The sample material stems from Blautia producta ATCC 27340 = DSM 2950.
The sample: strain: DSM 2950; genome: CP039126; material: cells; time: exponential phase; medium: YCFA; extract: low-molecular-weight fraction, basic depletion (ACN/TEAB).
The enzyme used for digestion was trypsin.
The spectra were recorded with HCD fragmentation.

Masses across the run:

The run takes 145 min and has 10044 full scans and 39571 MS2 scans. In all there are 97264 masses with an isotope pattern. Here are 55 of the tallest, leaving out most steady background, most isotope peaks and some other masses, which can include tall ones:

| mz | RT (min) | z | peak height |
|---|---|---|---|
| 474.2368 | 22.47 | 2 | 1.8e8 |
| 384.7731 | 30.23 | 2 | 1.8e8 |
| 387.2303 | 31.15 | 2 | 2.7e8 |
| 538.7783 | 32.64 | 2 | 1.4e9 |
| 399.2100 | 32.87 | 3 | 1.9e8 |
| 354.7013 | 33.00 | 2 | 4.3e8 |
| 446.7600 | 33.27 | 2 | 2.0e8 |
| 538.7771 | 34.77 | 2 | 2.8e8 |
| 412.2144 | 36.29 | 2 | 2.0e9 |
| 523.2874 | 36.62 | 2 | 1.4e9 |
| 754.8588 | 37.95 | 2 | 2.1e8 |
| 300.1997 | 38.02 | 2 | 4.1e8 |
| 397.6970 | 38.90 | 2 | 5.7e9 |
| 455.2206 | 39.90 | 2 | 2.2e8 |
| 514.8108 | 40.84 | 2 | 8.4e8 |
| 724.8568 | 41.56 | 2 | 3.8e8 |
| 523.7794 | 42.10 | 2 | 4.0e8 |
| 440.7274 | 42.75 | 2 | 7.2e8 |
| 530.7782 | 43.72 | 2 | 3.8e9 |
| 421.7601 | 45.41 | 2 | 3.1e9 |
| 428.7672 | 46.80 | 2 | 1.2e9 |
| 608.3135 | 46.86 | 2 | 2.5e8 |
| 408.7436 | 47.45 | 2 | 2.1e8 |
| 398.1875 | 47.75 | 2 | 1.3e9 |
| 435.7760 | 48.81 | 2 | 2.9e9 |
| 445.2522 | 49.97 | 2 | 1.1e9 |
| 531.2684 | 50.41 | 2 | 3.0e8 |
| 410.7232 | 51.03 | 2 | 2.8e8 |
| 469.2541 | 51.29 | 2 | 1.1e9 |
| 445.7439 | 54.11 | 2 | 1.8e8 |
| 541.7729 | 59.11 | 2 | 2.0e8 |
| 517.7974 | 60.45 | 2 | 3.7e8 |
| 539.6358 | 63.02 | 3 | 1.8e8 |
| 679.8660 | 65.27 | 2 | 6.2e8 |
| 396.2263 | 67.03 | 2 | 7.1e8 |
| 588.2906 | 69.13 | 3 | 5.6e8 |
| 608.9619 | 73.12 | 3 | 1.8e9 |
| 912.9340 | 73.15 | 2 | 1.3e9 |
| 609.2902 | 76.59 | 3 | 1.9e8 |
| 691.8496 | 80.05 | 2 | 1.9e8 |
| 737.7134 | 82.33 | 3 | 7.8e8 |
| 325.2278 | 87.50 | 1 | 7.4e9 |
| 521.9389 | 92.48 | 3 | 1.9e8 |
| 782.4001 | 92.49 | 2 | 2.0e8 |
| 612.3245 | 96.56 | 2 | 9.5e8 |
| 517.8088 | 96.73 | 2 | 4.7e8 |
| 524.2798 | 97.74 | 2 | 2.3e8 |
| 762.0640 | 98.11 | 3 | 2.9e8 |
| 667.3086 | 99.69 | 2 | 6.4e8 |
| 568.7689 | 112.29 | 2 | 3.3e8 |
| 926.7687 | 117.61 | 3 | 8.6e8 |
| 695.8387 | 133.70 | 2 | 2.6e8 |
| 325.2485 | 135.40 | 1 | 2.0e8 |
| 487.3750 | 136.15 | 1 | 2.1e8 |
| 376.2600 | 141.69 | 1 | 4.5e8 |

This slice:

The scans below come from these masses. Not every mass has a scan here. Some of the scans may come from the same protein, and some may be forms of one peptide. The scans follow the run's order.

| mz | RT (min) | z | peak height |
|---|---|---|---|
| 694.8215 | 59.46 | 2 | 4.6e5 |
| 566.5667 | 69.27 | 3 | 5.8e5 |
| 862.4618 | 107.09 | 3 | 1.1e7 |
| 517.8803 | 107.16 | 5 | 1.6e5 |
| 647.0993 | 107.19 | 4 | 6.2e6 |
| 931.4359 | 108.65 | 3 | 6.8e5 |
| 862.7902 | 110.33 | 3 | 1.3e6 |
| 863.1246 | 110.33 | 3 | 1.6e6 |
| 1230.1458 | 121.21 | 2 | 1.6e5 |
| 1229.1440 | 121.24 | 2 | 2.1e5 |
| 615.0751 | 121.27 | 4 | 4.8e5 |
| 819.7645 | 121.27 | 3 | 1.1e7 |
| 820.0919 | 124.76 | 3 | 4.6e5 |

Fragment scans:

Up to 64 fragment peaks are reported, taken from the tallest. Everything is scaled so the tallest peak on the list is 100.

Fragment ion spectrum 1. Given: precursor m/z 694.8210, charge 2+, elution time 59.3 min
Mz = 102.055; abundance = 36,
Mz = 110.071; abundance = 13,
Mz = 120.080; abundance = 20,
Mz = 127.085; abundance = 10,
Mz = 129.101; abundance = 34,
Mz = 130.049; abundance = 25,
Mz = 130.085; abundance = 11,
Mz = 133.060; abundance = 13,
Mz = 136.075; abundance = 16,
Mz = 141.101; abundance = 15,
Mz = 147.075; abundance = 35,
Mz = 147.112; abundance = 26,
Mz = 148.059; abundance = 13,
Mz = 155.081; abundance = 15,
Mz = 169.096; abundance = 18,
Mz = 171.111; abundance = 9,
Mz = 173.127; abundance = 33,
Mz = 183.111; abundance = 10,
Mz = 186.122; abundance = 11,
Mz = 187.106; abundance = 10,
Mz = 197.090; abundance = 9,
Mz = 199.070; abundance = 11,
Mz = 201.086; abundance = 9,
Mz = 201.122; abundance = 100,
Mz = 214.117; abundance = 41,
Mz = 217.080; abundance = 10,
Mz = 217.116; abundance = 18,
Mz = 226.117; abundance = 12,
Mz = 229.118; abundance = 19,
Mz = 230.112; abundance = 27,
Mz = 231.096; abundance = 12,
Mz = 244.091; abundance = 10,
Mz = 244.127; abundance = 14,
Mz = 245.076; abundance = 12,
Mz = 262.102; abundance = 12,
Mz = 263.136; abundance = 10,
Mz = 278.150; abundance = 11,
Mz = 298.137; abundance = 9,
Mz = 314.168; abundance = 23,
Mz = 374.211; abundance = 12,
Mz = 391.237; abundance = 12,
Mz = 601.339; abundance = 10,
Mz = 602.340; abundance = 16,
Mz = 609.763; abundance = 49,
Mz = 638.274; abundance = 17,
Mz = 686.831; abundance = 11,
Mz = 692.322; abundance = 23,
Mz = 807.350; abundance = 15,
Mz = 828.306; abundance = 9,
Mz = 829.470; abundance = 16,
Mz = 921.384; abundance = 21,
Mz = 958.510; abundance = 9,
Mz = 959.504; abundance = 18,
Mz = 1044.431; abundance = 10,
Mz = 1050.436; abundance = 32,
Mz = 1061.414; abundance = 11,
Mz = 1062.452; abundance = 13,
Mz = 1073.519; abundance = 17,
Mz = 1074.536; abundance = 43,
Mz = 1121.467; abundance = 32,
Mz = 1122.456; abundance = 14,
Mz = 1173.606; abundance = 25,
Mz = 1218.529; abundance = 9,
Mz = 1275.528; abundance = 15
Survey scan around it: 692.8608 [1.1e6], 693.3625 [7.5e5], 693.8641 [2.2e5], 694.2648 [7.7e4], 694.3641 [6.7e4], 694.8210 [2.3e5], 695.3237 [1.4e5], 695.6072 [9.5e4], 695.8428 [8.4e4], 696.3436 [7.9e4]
Top hit: IGPAENDGEDLMK (0.99)
Ion assignments:
mz,ion
147.112,y(1)
278.150,y(2)
391.237,y(3)
692.322,y(6)
807.350,y(7)
921.384,y(8)
1050.436,y(9)
1121.467,y(10)
1218.529,y(11)
609.763,y(11)^2
1275.528,y(12)
638.274,y(12)^2
171.111,b(2)
129.101,y(1)-H2O
130.085,y(1)-NH3
374.211,y(3)-NH3
226.117,GPA internal
298.137,PAE internal
102.055,imm(E)

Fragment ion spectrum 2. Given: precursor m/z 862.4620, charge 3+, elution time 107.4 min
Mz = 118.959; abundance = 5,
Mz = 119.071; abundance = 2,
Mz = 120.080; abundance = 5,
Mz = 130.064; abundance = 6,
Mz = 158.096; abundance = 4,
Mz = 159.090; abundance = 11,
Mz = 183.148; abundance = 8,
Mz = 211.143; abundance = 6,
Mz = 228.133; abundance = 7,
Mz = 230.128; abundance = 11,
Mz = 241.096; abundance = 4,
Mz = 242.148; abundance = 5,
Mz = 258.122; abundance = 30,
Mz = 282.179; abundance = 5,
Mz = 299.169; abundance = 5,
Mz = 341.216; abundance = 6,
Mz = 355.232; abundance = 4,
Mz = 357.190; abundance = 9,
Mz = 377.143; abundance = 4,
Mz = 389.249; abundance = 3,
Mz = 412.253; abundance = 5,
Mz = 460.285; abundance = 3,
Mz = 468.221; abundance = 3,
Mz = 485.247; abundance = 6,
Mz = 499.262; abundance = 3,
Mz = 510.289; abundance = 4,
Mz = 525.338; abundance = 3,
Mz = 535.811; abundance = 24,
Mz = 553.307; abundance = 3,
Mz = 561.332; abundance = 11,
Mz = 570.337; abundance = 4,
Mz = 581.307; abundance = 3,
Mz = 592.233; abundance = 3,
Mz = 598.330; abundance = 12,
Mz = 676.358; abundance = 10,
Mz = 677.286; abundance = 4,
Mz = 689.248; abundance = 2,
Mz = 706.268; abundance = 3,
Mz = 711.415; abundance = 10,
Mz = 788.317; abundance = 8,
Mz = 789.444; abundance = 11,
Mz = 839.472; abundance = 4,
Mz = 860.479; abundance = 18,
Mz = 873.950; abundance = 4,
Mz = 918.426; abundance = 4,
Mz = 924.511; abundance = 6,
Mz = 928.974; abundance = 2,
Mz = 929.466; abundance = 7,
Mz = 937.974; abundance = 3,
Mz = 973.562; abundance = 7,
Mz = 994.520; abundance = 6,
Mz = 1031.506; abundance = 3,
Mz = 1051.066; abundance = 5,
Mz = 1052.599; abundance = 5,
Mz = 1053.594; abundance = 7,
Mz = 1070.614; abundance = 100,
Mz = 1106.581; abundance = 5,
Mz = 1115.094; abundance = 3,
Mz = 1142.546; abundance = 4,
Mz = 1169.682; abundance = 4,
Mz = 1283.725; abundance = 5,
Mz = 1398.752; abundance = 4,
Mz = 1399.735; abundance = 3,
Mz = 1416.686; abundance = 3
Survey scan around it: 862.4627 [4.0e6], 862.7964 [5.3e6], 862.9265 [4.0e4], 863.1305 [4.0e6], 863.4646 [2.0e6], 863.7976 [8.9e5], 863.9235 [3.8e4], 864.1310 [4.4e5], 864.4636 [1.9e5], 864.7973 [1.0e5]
Top hit: WAVQLIQSNFDNVPLALDTANKK (0.99)
Ion assignments:
mz,ion
389.249,y(3)
460.285,y(4)
561.332,y(5)
676.358,y(6)
789.444,y(7)
860.479,y(8)
973.562,y(9)
1070.614,y(10)
535.811,y(10)^2
1169.682,y(11)
1283.725,y(12)
1398.752,y(13)
873.950,y(16)^2
937.974,y(17)^2
994.520,y(18)^2
1051.066,y(19)^2
1115.094,y(20)^2
258.122,b(2)
357.190,b(3)
485.247,b(4)
598.330,b(5)
711.415,b(6)
839.472,b(7)
1416.686,b(12)
1052.599,y(10)-H2O
1053.594,y(10)-NH3
928.974,y(17)-H2O^2
929.466,y(17)-NH3^2
1106.581,y(20)-NH3^2
468.221,b(4)-NH3
581.307,b(5)-NH3
230.128,a(2)
570.337,a(5)
183.148,PL-CO internal
211.143,PL internal
228.133,VQ internal
242.148,QL internal
282.179,PLA internal
299.169,AVQ internal
341.216,VQL internal
355.232,QLI internal
377.143,NFD internal
412.253,AVQL internal
510.289,PLALD internal
120.080,imm(F)
159.090,imm(W)

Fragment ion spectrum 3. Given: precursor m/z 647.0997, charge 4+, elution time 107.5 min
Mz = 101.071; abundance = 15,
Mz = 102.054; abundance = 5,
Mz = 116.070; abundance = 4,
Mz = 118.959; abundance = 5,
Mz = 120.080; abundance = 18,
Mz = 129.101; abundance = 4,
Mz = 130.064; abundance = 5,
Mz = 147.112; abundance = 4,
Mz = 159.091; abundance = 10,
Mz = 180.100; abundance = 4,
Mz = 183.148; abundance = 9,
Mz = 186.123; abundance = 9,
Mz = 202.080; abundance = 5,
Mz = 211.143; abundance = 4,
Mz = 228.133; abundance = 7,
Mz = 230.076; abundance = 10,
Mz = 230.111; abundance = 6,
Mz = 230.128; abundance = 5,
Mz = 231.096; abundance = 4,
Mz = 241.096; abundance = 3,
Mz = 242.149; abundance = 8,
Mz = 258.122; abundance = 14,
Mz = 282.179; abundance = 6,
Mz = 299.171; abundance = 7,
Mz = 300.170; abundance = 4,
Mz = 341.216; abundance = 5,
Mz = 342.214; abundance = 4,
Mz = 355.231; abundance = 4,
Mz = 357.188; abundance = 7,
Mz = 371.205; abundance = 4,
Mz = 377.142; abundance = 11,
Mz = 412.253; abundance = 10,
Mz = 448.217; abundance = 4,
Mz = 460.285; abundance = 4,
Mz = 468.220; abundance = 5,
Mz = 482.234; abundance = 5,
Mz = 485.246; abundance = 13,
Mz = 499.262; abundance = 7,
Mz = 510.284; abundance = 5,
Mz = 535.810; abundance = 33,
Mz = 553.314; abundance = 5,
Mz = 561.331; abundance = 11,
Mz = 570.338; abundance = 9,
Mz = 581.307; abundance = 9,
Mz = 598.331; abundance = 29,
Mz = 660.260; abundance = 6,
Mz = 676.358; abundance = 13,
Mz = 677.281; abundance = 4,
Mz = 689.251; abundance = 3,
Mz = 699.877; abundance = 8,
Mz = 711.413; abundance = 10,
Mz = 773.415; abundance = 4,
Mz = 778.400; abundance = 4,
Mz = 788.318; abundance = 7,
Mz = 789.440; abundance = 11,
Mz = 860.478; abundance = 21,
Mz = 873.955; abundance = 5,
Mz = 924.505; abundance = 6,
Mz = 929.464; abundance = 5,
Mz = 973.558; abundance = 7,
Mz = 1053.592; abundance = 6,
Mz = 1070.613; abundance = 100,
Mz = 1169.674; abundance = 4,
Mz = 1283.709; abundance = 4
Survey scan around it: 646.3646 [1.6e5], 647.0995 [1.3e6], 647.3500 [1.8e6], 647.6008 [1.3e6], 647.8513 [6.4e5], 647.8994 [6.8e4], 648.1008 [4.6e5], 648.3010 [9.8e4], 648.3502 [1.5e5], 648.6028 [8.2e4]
Same neutral mass as scan 2, at another charge and at about the same time. Recurring here: that scan's y(6), y(7), y(8), y(9), y(10), y(10)^2, y(11) and y(16)^2.
Top hit: WAVQLIQSNFDNVPLALDTANKK (0.99)
Ion assignments:
mz,ion
147.112,y(1)
460.285,y(4)
561.331,y(5)
676.358,y(6)
789.440,y(7)
860.478,y(8)
973.558,y(9)
1070.613,y(10)
535.810,y(10)^2
1169.674,y(11)
699.877,y(13)^2
773.415,y(14)^2
873.955,y(16)^2
258.122,b(2)
357.188,b(3)
485.246,b(4)
598.331,b(5)
711.413,b(6)
129.101,y(1)-H2O
1053.592,y(10)-NH3
929.464,y(17)-NH3^2
468.220,b(4)-NH3
581.307,b(5)-NH3
230.128,a(2)
570.338,a(5)
183.148,PL-CO internal
202.080,SN internal
211.143,PL internal
228.133,VQ internal
230.076,DN internal
242.149,QL internal
282.179,PLA internal
299.171,AVQ internal
341.216,VQL internal
355.231,QLI internal
377.142,NFD internal
412.253,AVQL internal
101.071,imm(Q)
120.080,imm(F)
159.091,imm(W)

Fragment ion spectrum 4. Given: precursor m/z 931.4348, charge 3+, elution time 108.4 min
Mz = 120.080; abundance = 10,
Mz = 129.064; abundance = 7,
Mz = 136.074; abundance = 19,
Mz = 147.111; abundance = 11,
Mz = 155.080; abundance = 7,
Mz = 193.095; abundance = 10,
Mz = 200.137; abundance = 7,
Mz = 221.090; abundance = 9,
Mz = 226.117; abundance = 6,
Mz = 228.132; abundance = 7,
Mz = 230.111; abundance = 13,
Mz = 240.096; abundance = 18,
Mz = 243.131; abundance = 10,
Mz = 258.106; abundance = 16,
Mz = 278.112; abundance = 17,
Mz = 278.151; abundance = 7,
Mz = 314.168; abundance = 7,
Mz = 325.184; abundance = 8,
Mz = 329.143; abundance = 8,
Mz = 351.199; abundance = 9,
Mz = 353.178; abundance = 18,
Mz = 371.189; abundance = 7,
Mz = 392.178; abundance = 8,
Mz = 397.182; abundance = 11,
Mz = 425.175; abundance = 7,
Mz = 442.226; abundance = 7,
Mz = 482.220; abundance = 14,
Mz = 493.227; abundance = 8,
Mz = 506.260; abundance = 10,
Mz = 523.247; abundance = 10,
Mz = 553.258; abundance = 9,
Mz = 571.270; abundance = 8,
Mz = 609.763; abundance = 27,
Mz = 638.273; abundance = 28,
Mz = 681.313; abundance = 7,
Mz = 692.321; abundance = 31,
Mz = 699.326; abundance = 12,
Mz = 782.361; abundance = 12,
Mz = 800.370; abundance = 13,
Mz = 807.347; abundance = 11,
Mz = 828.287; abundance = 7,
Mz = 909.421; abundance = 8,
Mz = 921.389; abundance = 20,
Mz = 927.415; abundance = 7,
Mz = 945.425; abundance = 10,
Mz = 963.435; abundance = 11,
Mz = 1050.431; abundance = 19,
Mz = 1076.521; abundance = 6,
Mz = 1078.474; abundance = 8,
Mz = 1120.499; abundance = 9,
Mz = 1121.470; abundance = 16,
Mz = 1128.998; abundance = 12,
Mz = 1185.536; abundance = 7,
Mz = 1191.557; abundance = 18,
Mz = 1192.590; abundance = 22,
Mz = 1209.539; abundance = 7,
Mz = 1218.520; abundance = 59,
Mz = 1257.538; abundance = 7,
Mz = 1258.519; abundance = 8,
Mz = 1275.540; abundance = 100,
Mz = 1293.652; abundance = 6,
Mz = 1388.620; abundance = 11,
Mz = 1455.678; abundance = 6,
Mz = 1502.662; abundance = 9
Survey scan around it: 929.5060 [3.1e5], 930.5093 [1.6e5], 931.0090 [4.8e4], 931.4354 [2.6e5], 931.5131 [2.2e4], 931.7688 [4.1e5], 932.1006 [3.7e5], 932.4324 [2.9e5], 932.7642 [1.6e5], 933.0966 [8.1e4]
Against scan 1, the neutral mass is about 1403.66 Da heavier. The peaks in common include scan 1's y(7), y(8), y(9), y(10), y(11), y(11)^2, y(12) and y(12)^2.
Top hit: EQLEAGATYLDVNIGPAENDGEDLMK (0.99)
Ion assignments:
mz,ion
147.111,y(1)
278.151,y(2)
506.260,y(4)
692.321,y(6)
807.347,y(7)
921.389,y(8)
1050.431,y(9)
1121.470,y(10)
1218.520,y(11)
609.763,y(11)^2
1275.540,y(12)
638.273,y(12)^2
1388.620,y(13)
1502.662,y(14)
258.106,b(2)
371.189,b(3)
571.270,b(5)
699.326,b(7)
800.370,b(8)
963.435,b(9)
1076.521,b(10)
1257.538,y(12)-H2O
1258.519,y(12)-NH3
240.096,b(2)-H2O
353.178,b(3)-H2O
482.220,b(4)-H2O
553.258,b(5)-H2O
681.313,b(7)-H2O
782.361,b(8)-H2O
945.425,b(9)-H2O
230.111,a(2)
129.064,AG internal
155.080,GP internal
200.137,NI-CO internal
226.117,GPA internal
228.132,NI internal
243.131,LE internal
314.168,LEA internal
329.143,DVN internal
392.178,YLD internal
442.226,QLEA internal
493.227,TYLD internal
136.074,imm(Y)

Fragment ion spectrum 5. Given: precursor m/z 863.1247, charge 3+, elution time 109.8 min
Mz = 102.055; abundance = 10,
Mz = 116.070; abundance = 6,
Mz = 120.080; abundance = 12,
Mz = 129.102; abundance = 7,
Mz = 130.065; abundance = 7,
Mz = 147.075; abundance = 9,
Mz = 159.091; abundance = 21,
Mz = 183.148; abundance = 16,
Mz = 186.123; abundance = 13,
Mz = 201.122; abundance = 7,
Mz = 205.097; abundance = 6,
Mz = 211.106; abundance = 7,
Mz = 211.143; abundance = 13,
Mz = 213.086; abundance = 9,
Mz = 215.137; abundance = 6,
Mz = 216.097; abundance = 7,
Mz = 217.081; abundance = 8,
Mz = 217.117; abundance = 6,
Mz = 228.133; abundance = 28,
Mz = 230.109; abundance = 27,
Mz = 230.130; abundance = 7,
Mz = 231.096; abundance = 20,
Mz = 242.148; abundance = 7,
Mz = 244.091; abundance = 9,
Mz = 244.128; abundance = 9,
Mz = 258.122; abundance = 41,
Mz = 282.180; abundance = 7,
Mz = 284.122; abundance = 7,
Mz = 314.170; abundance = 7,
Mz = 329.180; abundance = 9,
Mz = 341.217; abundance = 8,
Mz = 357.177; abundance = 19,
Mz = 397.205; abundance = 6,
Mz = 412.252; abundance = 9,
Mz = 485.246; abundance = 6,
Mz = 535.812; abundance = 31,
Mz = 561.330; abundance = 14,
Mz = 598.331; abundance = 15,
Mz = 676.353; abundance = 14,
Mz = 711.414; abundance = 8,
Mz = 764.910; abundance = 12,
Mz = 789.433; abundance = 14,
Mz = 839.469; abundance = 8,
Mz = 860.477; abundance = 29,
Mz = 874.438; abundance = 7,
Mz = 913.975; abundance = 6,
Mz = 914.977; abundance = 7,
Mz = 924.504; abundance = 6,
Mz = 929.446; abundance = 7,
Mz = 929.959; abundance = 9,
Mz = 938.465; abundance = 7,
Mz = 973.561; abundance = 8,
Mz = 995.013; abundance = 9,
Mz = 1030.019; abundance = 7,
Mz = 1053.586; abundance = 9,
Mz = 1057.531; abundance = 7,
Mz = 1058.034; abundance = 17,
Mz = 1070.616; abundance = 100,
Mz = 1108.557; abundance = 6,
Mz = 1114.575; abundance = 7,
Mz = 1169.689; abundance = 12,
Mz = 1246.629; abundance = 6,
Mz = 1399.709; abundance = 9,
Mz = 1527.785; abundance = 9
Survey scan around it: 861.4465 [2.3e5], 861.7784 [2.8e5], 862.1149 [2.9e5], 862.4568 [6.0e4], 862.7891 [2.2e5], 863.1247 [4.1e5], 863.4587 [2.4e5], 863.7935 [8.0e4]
Top hit: WAVQLIQSNFDN[+0.9840]VPLALDTANKK picked at isotope +1 (0.90)
Ion assignments:
mz,ion
561.330,y(5)
676.353,y(6)
789.433,y(7)
860.477,y(8)
973.561,y(9)
1070.616,y(10)
535.812,y(10)^2
1169.689,y(11)
1399.709,y(13)
874.438,y(16)^2
938.465,y(17)^2
995.013,y(18)^2
258.122,b(2)
485.246,b(4)
598.331,b(5)
711.414,b(6)
839.469,b(7)
129.102,y(1)-H2O
1053.586,y(10)-NH3
764.910,y(14)-H2O^2
929.959,y(17)-NH3^2
230.130,a(2)
183.148,PL-CO internal
211.143,PL internal
216.097,QS internal
217.081,DT internal
228.133,VQ internal
242.148,QL internal
282.180,PLA internal
329.180,IQS internal
341.217,VQL internal
412.252,AVQL internal
120.080,imm(F)
159.091,imm(W)

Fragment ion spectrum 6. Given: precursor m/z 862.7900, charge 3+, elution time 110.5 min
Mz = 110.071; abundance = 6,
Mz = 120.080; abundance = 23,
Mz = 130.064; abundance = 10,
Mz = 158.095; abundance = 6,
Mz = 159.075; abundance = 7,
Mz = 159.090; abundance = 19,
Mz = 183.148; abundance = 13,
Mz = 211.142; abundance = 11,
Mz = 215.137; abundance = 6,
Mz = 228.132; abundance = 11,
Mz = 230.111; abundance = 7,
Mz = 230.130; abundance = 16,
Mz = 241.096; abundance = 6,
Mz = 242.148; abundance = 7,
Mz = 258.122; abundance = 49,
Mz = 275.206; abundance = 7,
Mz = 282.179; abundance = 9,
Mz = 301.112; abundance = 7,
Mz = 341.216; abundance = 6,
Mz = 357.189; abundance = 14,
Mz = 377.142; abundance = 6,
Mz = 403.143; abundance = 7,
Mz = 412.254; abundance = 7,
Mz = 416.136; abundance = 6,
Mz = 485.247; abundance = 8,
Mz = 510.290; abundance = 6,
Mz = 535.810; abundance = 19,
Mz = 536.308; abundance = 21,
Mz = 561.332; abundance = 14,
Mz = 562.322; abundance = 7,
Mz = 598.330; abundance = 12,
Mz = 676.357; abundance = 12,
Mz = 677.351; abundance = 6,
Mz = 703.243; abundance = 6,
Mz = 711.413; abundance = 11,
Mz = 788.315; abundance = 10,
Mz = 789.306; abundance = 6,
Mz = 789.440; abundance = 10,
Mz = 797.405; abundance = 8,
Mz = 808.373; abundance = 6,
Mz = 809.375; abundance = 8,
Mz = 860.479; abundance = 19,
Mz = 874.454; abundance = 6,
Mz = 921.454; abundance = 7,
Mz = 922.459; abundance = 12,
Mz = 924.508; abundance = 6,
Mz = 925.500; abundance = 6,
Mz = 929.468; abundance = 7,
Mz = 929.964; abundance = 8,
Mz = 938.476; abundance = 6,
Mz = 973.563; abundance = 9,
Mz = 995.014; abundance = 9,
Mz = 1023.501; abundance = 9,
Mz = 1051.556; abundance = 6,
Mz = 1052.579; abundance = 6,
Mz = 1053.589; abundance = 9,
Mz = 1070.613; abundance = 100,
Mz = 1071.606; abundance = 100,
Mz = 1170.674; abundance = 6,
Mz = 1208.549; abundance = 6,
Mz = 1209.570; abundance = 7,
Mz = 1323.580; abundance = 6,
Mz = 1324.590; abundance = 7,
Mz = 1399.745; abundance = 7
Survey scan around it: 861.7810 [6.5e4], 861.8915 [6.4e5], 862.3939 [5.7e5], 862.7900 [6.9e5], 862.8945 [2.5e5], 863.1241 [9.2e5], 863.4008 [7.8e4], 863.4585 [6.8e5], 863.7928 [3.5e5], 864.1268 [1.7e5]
Relative to scan 3, the neutral mass is about 0.98 Da heavier. Recurring here: scan 3's b(6), y(5), y(6), y(7), y(8), y(9), y(10) and y(10)^2.
Top hit: WAVQLIQSNFDN[+0.9840]VPLALDTANKK (0.65) or WAVQLIQSN[+0.9840]FDNVPLALDTANKK (0.20) or anything else (0.15)
Too few site-determining ions to place the modification firmly.
Ion assignments for the first candidate:
mz,ion
275.206,y(2)
561.332,y(5)
676.357,y(6)
789.440,y(7)
860.479,y(8)
973.563,y(9)
1070.613,y(10)
535.810,y(10)^2
1399.745,y(13)
938.476,y(17)^2
995.014,y(18)^2
1051.556,y(19)^2
258.122,b(2)
357.189,b(3)
485.247,b(4)
598.330,b(5)
711.413,b(6)
1053.589,y(10)-NH3
929.468,y(17)-H2O^2
929.964,y(17)-NH3^2
230.130,a(2)
183.148,PL-CO internal
211.142,PL internal
228.132,VQ internal
242.148,QL internal
282.179,PLA internal
341.216,VQL internal
377.142,NFD internal
412.254,AVQL internal
510.290,PLALD internal
120.080,imm(F)
159.090,imm(W)
536.308,y(10)^2 iso1

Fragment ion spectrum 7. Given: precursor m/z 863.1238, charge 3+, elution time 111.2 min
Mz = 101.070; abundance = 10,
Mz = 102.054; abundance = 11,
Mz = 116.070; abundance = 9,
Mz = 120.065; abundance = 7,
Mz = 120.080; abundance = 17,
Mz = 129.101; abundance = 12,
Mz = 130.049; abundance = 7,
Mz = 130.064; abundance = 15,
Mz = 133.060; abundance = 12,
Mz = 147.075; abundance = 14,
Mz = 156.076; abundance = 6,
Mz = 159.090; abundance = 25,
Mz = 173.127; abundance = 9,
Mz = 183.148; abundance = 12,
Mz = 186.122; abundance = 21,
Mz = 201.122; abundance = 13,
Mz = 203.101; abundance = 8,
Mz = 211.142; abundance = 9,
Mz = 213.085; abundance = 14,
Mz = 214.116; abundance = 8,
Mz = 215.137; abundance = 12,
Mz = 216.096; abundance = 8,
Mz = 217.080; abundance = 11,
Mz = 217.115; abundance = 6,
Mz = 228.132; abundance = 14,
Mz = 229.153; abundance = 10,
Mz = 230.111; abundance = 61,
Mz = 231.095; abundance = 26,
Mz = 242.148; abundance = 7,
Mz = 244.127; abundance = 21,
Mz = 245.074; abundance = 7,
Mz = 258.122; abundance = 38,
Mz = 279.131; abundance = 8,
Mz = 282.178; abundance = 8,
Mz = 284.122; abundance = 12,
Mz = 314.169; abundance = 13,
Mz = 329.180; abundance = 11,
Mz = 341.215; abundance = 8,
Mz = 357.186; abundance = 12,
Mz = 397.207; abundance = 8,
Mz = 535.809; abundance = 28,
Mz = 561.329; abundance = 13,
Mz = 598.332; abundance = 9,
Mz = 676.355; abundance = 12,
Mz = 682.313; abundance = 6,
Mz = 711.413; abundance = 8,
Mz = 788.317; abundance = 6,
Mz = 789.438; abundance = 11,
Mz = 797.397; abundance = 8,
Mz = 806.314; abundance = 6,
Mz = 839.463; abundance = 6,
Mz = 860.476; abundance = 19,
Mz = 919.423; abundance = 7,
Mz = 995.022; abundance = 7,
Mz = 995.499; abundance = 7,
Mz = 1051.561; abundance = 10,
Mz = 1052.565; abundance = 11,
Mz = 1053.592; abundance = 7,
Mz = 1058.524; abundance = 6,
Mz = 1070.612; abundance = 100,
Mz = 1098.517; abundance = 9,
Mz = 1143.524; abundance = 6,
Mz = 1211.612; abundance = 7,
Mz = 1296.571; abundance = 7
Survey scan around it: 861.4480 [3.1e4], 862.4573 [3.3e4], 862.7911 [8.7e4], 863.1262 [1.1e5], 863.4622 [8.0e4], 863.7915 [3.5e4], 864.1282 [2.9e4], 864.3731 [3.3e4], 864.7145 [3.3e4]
Top hit: WAVQLIQSN[+0.9840]FDNVPLALDTANKK picked at isotope +1 (0.50) or WAVQLIQSNFDN[+0.9840]VPLALDTANKK picked at isotope +1 (0.35) or anything else (0.15)
Ion assignments for the first candidate:
mz,ion
561.329,y(5)
676.355,y(6)
789.438,y(7)
860.476,y(8)
1070.612,y(10)
535.809,y(10)^2
995.022,y(18)^2
1051.561,y(19)^2
258.122,b(2)
357.186,b(3)
598.332,b(5)
711.413,b(6)
839.463,b(7)
129.101,y(1)-H2O
1053.592,y(10)-NH3
1211.612,b(22)-H2O^2
282.178,PLA internal
329.180,IQS internal
341.215,VQL internal
101.070,imm(Q)
120.080,imm(F)
159.090,imm(W)

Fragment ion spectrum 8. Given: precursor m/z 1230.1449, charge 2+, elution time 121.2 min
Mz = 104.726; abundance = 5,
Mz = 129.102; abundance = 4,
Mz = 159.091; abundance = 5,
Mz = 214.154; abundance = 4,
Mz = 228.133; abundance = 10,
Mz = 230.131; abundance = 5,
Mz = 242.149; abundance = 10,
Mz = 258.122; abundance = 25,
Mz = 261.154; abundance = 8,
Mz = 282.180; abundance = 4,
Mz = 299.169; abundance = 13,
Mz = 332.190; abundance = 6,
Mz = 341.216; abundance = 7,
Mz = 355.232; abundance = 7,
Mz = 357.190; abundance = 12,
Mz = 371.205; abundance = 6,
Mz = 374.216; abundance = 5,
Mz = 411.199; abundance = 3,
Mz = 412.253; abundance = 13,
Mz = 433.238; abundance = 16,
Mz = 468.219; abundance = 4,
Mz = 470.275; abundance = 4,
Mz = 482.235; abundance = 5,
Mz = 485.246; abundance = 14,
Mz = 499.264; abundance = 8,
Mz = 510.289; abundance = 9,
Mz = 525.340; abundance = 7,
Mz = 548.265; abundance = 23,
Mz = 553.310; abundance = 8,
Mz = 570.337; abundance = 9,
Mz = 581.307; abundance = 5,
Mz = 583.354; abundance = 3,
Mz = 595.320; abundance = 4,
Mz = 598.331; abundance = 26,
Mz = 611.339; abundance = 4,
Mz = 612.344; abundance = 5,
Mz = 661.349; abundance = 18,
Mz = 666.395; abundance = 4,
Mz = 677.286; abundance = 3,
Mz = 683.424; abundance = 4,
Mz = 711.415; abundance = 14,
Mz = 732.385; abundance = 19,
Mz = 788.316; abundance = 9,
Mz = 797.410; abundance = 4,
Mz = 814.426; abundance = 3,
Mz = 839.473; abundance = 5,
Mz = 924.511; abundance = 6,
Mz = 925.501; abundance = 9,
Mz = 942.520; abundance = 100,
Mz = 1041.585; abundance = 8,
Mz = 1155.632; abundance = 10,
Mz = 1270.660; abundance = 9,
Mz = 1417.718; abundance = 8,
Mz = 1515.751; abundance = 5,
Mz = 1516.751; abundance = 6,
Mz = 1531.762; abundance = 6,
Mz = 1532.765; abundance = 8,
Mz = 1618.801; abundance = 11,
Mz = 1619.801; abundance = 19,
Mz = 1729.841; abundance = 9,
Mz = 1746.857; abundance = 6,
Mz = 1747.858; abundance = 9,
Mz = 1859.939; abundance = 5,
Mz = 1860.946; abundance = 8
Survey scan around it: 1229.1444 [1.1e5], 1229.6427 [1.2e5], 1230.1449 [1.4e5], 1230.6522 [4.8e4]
Top hit: WAVQLIQSNFDNVPLALDTANK picked at isotope +2 (0.99)
Ion assignments:
mz,ion
261.154,y(2)
332.190,y(3)
433.238,y(4)
548.265,y(5)
661.349,y(6)
732.385,y(7)
942.520,y(9)
1041.585,y(10)
1155.632,y(11)
1270.660,y(12)
1417.718,y(13)
1531.762,y(14)
1618.801,y(15)
1746.857,y(16)
1859.939,y(17)
258.122,b(2)
357.190,b(3)
485.246,b(4)
598.331,b(5)
711.415,b(6)
839.473,b(7)
1515.751,b(13)
129.102,y(1)-H2O
924.511,y(9)-H2O
925.501,y(9)-NH3
1729.841,y(16)-NH3
468.219,b(4)-NH3
581.307,b(5)-NH3
230.131,a(2)
570.337,a(5)
683.424,a(6)
214.154,QL-CO internal
228.133,VQ internal
242.149,QL internal
282.180,PLA internal
299.169,AVQ internal
341.216,VQL internal
355.232,QLI internal
412.253,AVQL internal
510.289,PLALD internal
611.339,PLALDT internal
159.091,imm(W)
612.344,PLALDT internal iso1
1516.751,b(13) iso1
1532.765,y(14) iso1
1619.801,y(15) iso1
1747.858,y(16) iso1
1860.946,y(17) iso1

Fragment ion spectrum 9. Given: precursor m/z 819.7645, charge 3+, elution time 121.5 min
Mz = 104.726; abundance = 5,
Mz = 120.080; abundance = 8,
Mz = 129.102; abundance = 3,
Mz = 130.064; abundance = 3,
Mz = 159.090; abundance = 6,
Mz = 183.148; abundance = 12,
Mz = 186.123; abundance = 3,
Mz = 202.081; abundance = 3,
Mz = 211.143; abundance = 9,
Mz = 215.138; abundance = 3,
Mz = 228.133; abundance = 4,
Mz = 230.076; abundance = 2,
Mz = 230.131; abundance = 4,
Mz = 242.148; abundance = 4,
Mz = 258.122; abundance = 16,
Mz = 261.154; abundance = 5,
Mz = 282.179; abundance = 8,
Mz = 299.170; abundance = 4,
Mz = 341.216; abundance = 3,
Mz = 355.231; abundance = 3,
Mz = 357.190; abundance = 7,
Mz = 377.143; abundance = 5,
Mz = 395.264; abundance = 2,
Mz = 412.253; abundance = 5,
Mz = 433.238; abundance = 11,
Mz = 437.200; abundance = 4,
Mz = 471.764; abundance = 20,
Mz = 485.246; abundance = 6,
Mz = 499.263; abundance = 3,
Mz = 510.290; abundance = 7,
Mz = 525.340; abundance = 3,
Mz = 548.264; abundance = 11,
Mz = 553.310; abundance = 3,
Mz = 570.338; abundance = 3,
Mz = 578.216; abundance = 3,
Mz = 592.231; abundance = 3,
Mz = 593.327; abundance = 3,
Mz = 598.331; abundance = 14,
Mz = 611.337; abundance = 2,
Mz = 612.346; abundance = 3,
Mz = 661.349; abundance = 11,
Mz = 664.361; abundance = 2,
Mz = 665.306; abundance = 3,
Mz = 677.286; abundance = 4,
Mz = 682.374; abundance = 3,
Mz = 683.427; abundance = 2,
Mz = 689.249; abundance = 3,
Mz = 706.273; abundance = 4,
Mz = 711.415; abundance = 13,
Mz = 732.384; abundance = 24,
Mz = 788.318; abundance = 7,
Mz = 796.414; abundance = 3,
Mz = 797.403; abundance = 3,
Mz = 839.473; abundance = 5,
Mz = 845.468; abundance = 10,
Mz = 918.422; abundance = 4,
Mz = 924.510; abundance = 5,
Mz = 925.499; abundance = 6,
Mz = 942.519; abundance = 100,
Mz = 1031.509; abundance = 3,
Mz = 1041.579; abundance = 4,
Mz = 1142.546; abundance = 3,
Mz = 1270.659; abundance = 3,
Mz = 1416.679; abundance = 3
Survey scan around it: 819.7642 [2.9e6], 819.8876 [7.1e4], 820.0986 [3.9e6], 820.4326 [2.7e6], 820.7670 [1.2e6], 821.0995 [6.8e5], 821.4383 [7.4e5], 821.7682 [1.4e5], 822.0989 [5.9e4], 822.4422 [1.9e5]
Compared with scan 2, this peptide measures about 128.09 Da lighter. Recurring here: scan 2's b(2), b(3), b(4), b(5), b(6), b(7) and b(12). Shifted by that mass: that scan's y(3) to 261.154 (y(2) here), y(5) to 433.238 (y(4) here), y(6) to 548.264 (y(5) here), y(7) to 661.349 (y(6) here), y(8) to 732.384 (y(7) here).
Top hit: WAVQLIQSNFDNVPLALDTANK (0.99)
Ion assignments:
mz,ion
261.154,y(2)
433.238,y(4)
548.264,y(5)
661.349,y(6)
732.384,y(7)
845.468,y(8)
942.519,y(9)
471.764,y(9)^2
1041.579,y(10)
1270.659,y(12)
258.122,b(2)
357.190,b(3)
485.246,b(4)
598.331,b(5)
711.415,b(6)
839.473,b(7)
1416.679,b(12)
129.102,y(1)-H2O
924.510,y(9)-H2O
925.499,y(9)-NH3
570.338,a(5)
183.148,PL-CO internal
202.081,SN internal
211.143,PL internal
228.133,VQ internal
230.076,DN internal
242.148,QL internal
282.179,PLA internal
299.170,AVQ internal
341.216,VQL internal
355.231,QLI internal
377.143,NFD internal
395.264,PLAL internal
412.253,AVQL internal
510.290,PLALD internal
611.337,PLALDT internal
120.080,imm(F)
159.090,imm(W)

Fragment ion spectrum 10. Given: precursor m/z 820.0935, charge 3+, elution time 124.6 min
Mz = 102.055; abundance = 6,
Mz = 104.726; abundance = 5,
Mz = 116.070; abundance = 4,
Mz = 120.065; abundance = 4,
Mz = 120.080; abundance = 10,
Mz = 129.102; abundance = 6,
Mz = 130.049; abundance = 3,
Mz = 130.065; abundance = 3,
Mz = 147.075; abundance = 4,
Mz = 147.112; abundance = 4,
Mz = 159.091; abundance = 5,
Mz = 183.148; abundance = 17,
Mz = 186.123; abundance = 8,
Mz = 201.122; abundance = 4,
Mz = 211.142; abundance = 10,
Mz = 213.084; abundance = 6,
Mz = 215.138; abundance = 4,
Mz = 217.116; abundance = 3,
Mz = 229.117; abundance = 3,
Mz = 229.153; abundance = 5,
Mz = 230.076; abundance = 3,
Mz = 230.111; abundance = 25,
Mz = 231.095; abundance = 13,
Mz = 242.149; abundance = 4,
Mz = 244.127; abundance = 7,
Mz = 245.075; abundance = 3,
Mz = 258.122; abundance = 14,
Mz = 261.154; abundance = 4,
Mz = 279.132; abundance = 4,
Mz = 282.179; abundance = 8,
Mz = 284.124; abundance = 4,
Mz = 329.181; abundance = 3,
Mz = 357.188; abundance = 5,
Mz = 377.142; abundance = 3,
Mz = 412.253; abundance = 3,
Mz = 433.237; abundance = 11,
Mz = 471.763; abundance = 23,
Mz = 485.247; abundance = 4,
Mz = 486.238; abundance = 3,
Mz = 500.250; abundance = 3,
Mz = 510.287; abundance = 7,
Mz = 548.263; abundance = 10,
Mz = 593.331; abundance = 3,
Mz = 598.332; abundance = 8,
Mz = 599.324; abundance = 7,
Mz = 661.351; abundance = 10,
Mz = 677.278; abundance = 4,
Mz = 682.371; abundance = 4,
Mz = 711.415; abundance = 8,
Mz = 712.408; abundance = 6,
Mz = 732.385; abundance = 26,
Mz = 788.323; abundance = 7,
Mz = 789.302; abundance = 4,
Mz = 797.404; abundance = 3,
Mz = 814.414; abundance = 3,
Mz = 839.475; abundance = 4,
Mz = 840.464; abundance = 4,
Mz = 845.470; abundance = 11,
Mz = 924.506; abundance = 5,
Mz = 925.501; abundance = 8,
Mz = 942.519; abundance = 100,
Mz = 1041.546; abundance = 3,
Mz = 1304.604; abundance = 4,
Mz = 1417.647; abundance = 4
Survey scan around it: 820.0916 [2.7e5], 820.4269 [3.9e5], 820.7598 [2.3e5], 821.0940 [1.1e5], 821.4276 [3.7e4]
Top hit: WAVQLIQSN[+0.9840]FDNVPLALDTANK (0.50) or WAVQLIQSNFDN[+0.9840]VPLALDTANK (0.20) or WAVQLIQSNFDNVPLALDTANK picked at isotope +1 (0.15) or WAVQLIQ[+0.9840]SNFDNVPLALDTANK (0.15)
Ion assignments for the first candidate:
mz,ion
147.112,y(1)
261.154,y(2)
433.237,y(4)
548.263,y(5)
661.351,y(6)
732.385,y(7)
845.470,y(8)
942.519,y(9)
471.763,y(9)^2
258.122,b(2)
357.188,b(3)
485.247,b(4)
598.332,b(5)
711.415,b(6)
839.475,b(7)
1041.546,b(9)
129.102,y(1)-H2O
244.127,y(2)-NH3
924.506,y(9)-H2O
925.501,y(9)-NH3
814.414,prec-NH3^3
183.148,PL-CO internal
201.122,LD-CO internal
211.142,PL internal
229.117,LD internal
230.076,DN internal
242.149,QL internal
282.179,PLA internal
329.181,IQS internal
377.142,FDN internal
412.253,AVQL internal
510.287,PLALD internal
120.080,imm(F)
159.091,imm(W)

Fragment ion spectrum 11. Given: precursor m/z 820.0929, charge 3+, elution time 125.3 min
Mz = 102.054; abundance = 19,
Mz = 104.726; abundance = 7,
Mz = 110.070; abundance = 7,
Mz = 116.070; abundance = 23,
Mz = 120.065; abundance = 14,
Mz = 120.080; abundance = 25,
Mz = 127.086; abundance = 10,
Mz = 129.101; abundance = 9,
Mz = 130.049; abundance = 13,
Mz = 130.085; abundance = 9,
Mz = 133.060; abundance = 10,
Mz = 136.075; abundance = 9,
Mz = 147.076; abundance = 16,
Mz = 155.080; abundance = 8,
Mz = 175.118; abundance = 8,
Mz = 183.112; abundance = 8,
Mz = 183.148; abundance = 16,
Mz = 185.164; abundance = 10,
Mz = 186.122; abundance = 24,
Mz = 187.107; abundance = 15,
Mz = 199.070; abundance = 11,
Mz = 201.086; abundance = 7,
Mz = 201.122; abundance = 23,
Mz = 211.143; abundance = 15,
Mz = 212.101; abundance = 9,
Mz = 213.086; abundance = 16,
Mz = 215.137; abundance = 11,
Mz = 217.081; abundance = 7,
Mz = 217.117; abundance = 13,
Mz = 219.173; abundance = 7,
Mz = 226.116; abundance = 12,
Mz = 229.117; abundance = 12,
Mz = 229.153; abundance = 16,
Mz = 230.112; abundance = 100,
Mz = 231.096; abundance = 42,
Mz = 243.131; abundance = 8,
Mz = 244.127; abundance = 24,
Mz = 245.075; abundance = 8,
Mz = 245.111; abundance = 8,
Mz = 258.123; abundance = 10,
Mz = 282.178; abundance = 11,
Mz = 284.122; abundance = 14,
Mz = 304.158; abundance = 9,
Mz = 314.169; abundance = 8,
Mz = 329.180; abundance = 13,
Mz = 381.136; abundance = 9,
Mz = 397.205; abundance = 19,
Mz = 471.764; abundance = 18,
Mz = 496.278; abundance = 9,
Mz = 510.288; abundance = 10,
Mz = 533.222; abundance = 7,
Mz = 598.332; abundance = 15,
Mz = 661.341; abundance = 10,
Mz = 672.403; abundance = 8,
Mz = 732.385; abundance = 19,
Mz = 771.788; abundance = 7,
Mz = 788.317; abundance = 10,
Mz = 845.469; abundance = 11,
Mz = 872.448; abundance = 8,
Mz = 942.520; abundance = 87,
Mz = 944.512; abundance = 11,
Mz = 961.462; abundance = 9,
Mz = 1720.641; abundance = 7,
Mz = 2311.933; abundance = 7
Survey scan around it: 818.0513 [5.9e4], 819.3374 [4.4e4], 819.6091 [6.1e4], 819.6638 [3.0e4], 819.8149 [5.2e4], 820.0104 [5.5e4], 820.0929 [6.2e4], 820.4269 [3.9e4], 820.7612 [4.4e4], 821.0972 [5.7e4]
Top hit: WAVQLIQSN[+0.9840]FDNVPLALDTANK (0.40) or WAVQLIQSNFDN[+0.9840]VPLALDTANK (0.35) or WAVQLIQ[+0.9840]SNFDNVPLALDTANK (0.10) or WAVQLIQSNFDNVPLALDTANK picked at isotope +1 (0.05)
Either deamidation, or the instrument picked a heavier isotope.
Ion assignments for the first candidate:
mz,ion
732.385,y(7)
845.469,y(8)
942.520,y(9)
471.764,y(9)^2
258.123,b(2)
598.332,b(5)
129.101,y(1)-H2O
130.085,y(1)-NH3
244.127,y(2)-NH3
282.178,PLA internal
329.180,IQS internal
510.288,PLALD internal
120.080,imm(F)

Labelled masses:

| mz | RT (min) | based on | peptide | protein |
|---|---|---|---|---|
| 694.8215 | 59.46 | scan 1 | IGPAENDGEDLMK | Dihydropteroate synthase (A0ABX6J5X4) |
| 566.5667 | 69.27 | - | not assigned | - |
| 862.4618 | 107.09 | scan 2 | WAVQLIQSNFDNVPLALDTANKK | Dihydropteroate synthase (A0ABX6J5X4) |
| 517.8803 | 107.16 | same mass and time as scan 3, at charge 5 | WAVQLIQSNFDNVPLALDTANKK | Dihydropteroate synthase (A0ABX6J5X4) |
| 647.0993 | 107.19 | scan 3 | WAVQLIQSNFDNVPLALDTANKK | Dihydropteroate synthase (A0ABX6J5X4) |
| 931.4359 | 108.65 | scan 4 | EQLEAGATYLDVNIGPAENDGEDLMK | Dihydropteroate synthase (A0ABX6J5X4) |
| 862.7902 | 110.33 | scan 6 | WAVQLIQSNFDN[+0.9840]VPLALDTANKK (uncertain) | Dihydropteroate synthase (A0ABX6J5X4), if the peptide is right |
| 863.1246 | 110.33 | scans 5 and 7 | WAVQLIQSNFDN[+0.9840]VPLALDTANKK picked at isotope +1 | Dihydropteroate synthase (A0ABX6J5X4) |
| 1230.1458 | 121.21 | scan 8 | WAVQLIQSNFDNVPLALDTANK picked at isotope +2 | Dihydropteroate synthase (A0ABX6J5X4) |
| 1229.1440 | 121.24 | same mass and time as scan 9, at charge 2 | WAVQLIQSNFDNVPLALDTANK | Dihydropteroate synthase (A0ABX6J5X4) |
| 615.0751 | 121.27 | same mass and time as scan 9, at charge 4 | WAVQLIQSNFDNVPLALDTANK | Dihydropteroate synthase (A0ABX6J5X4) |
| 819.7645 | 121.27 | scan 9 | WAVQLIQSNFDNVPLALDTANK | Dihydropteroate synthase (A0ABX6J5X4) |
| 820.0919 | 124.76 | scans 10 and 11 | WAVQLIQSN[+0.9840]FDNVPLALDTANK (modification uncertain) | Dihydropteroate synthase (A0ABX6J5X4) |

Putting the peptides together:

- Scans 1, 2, 3, 4, 5, 7, 8, 9, 10 and 11: 4 peptides of Dihydropteroate synthase (GXM18_01145, A0ABX6J5X4). These scans cover residues 36-84 of its 261 residues. Scan 6 may belong here too.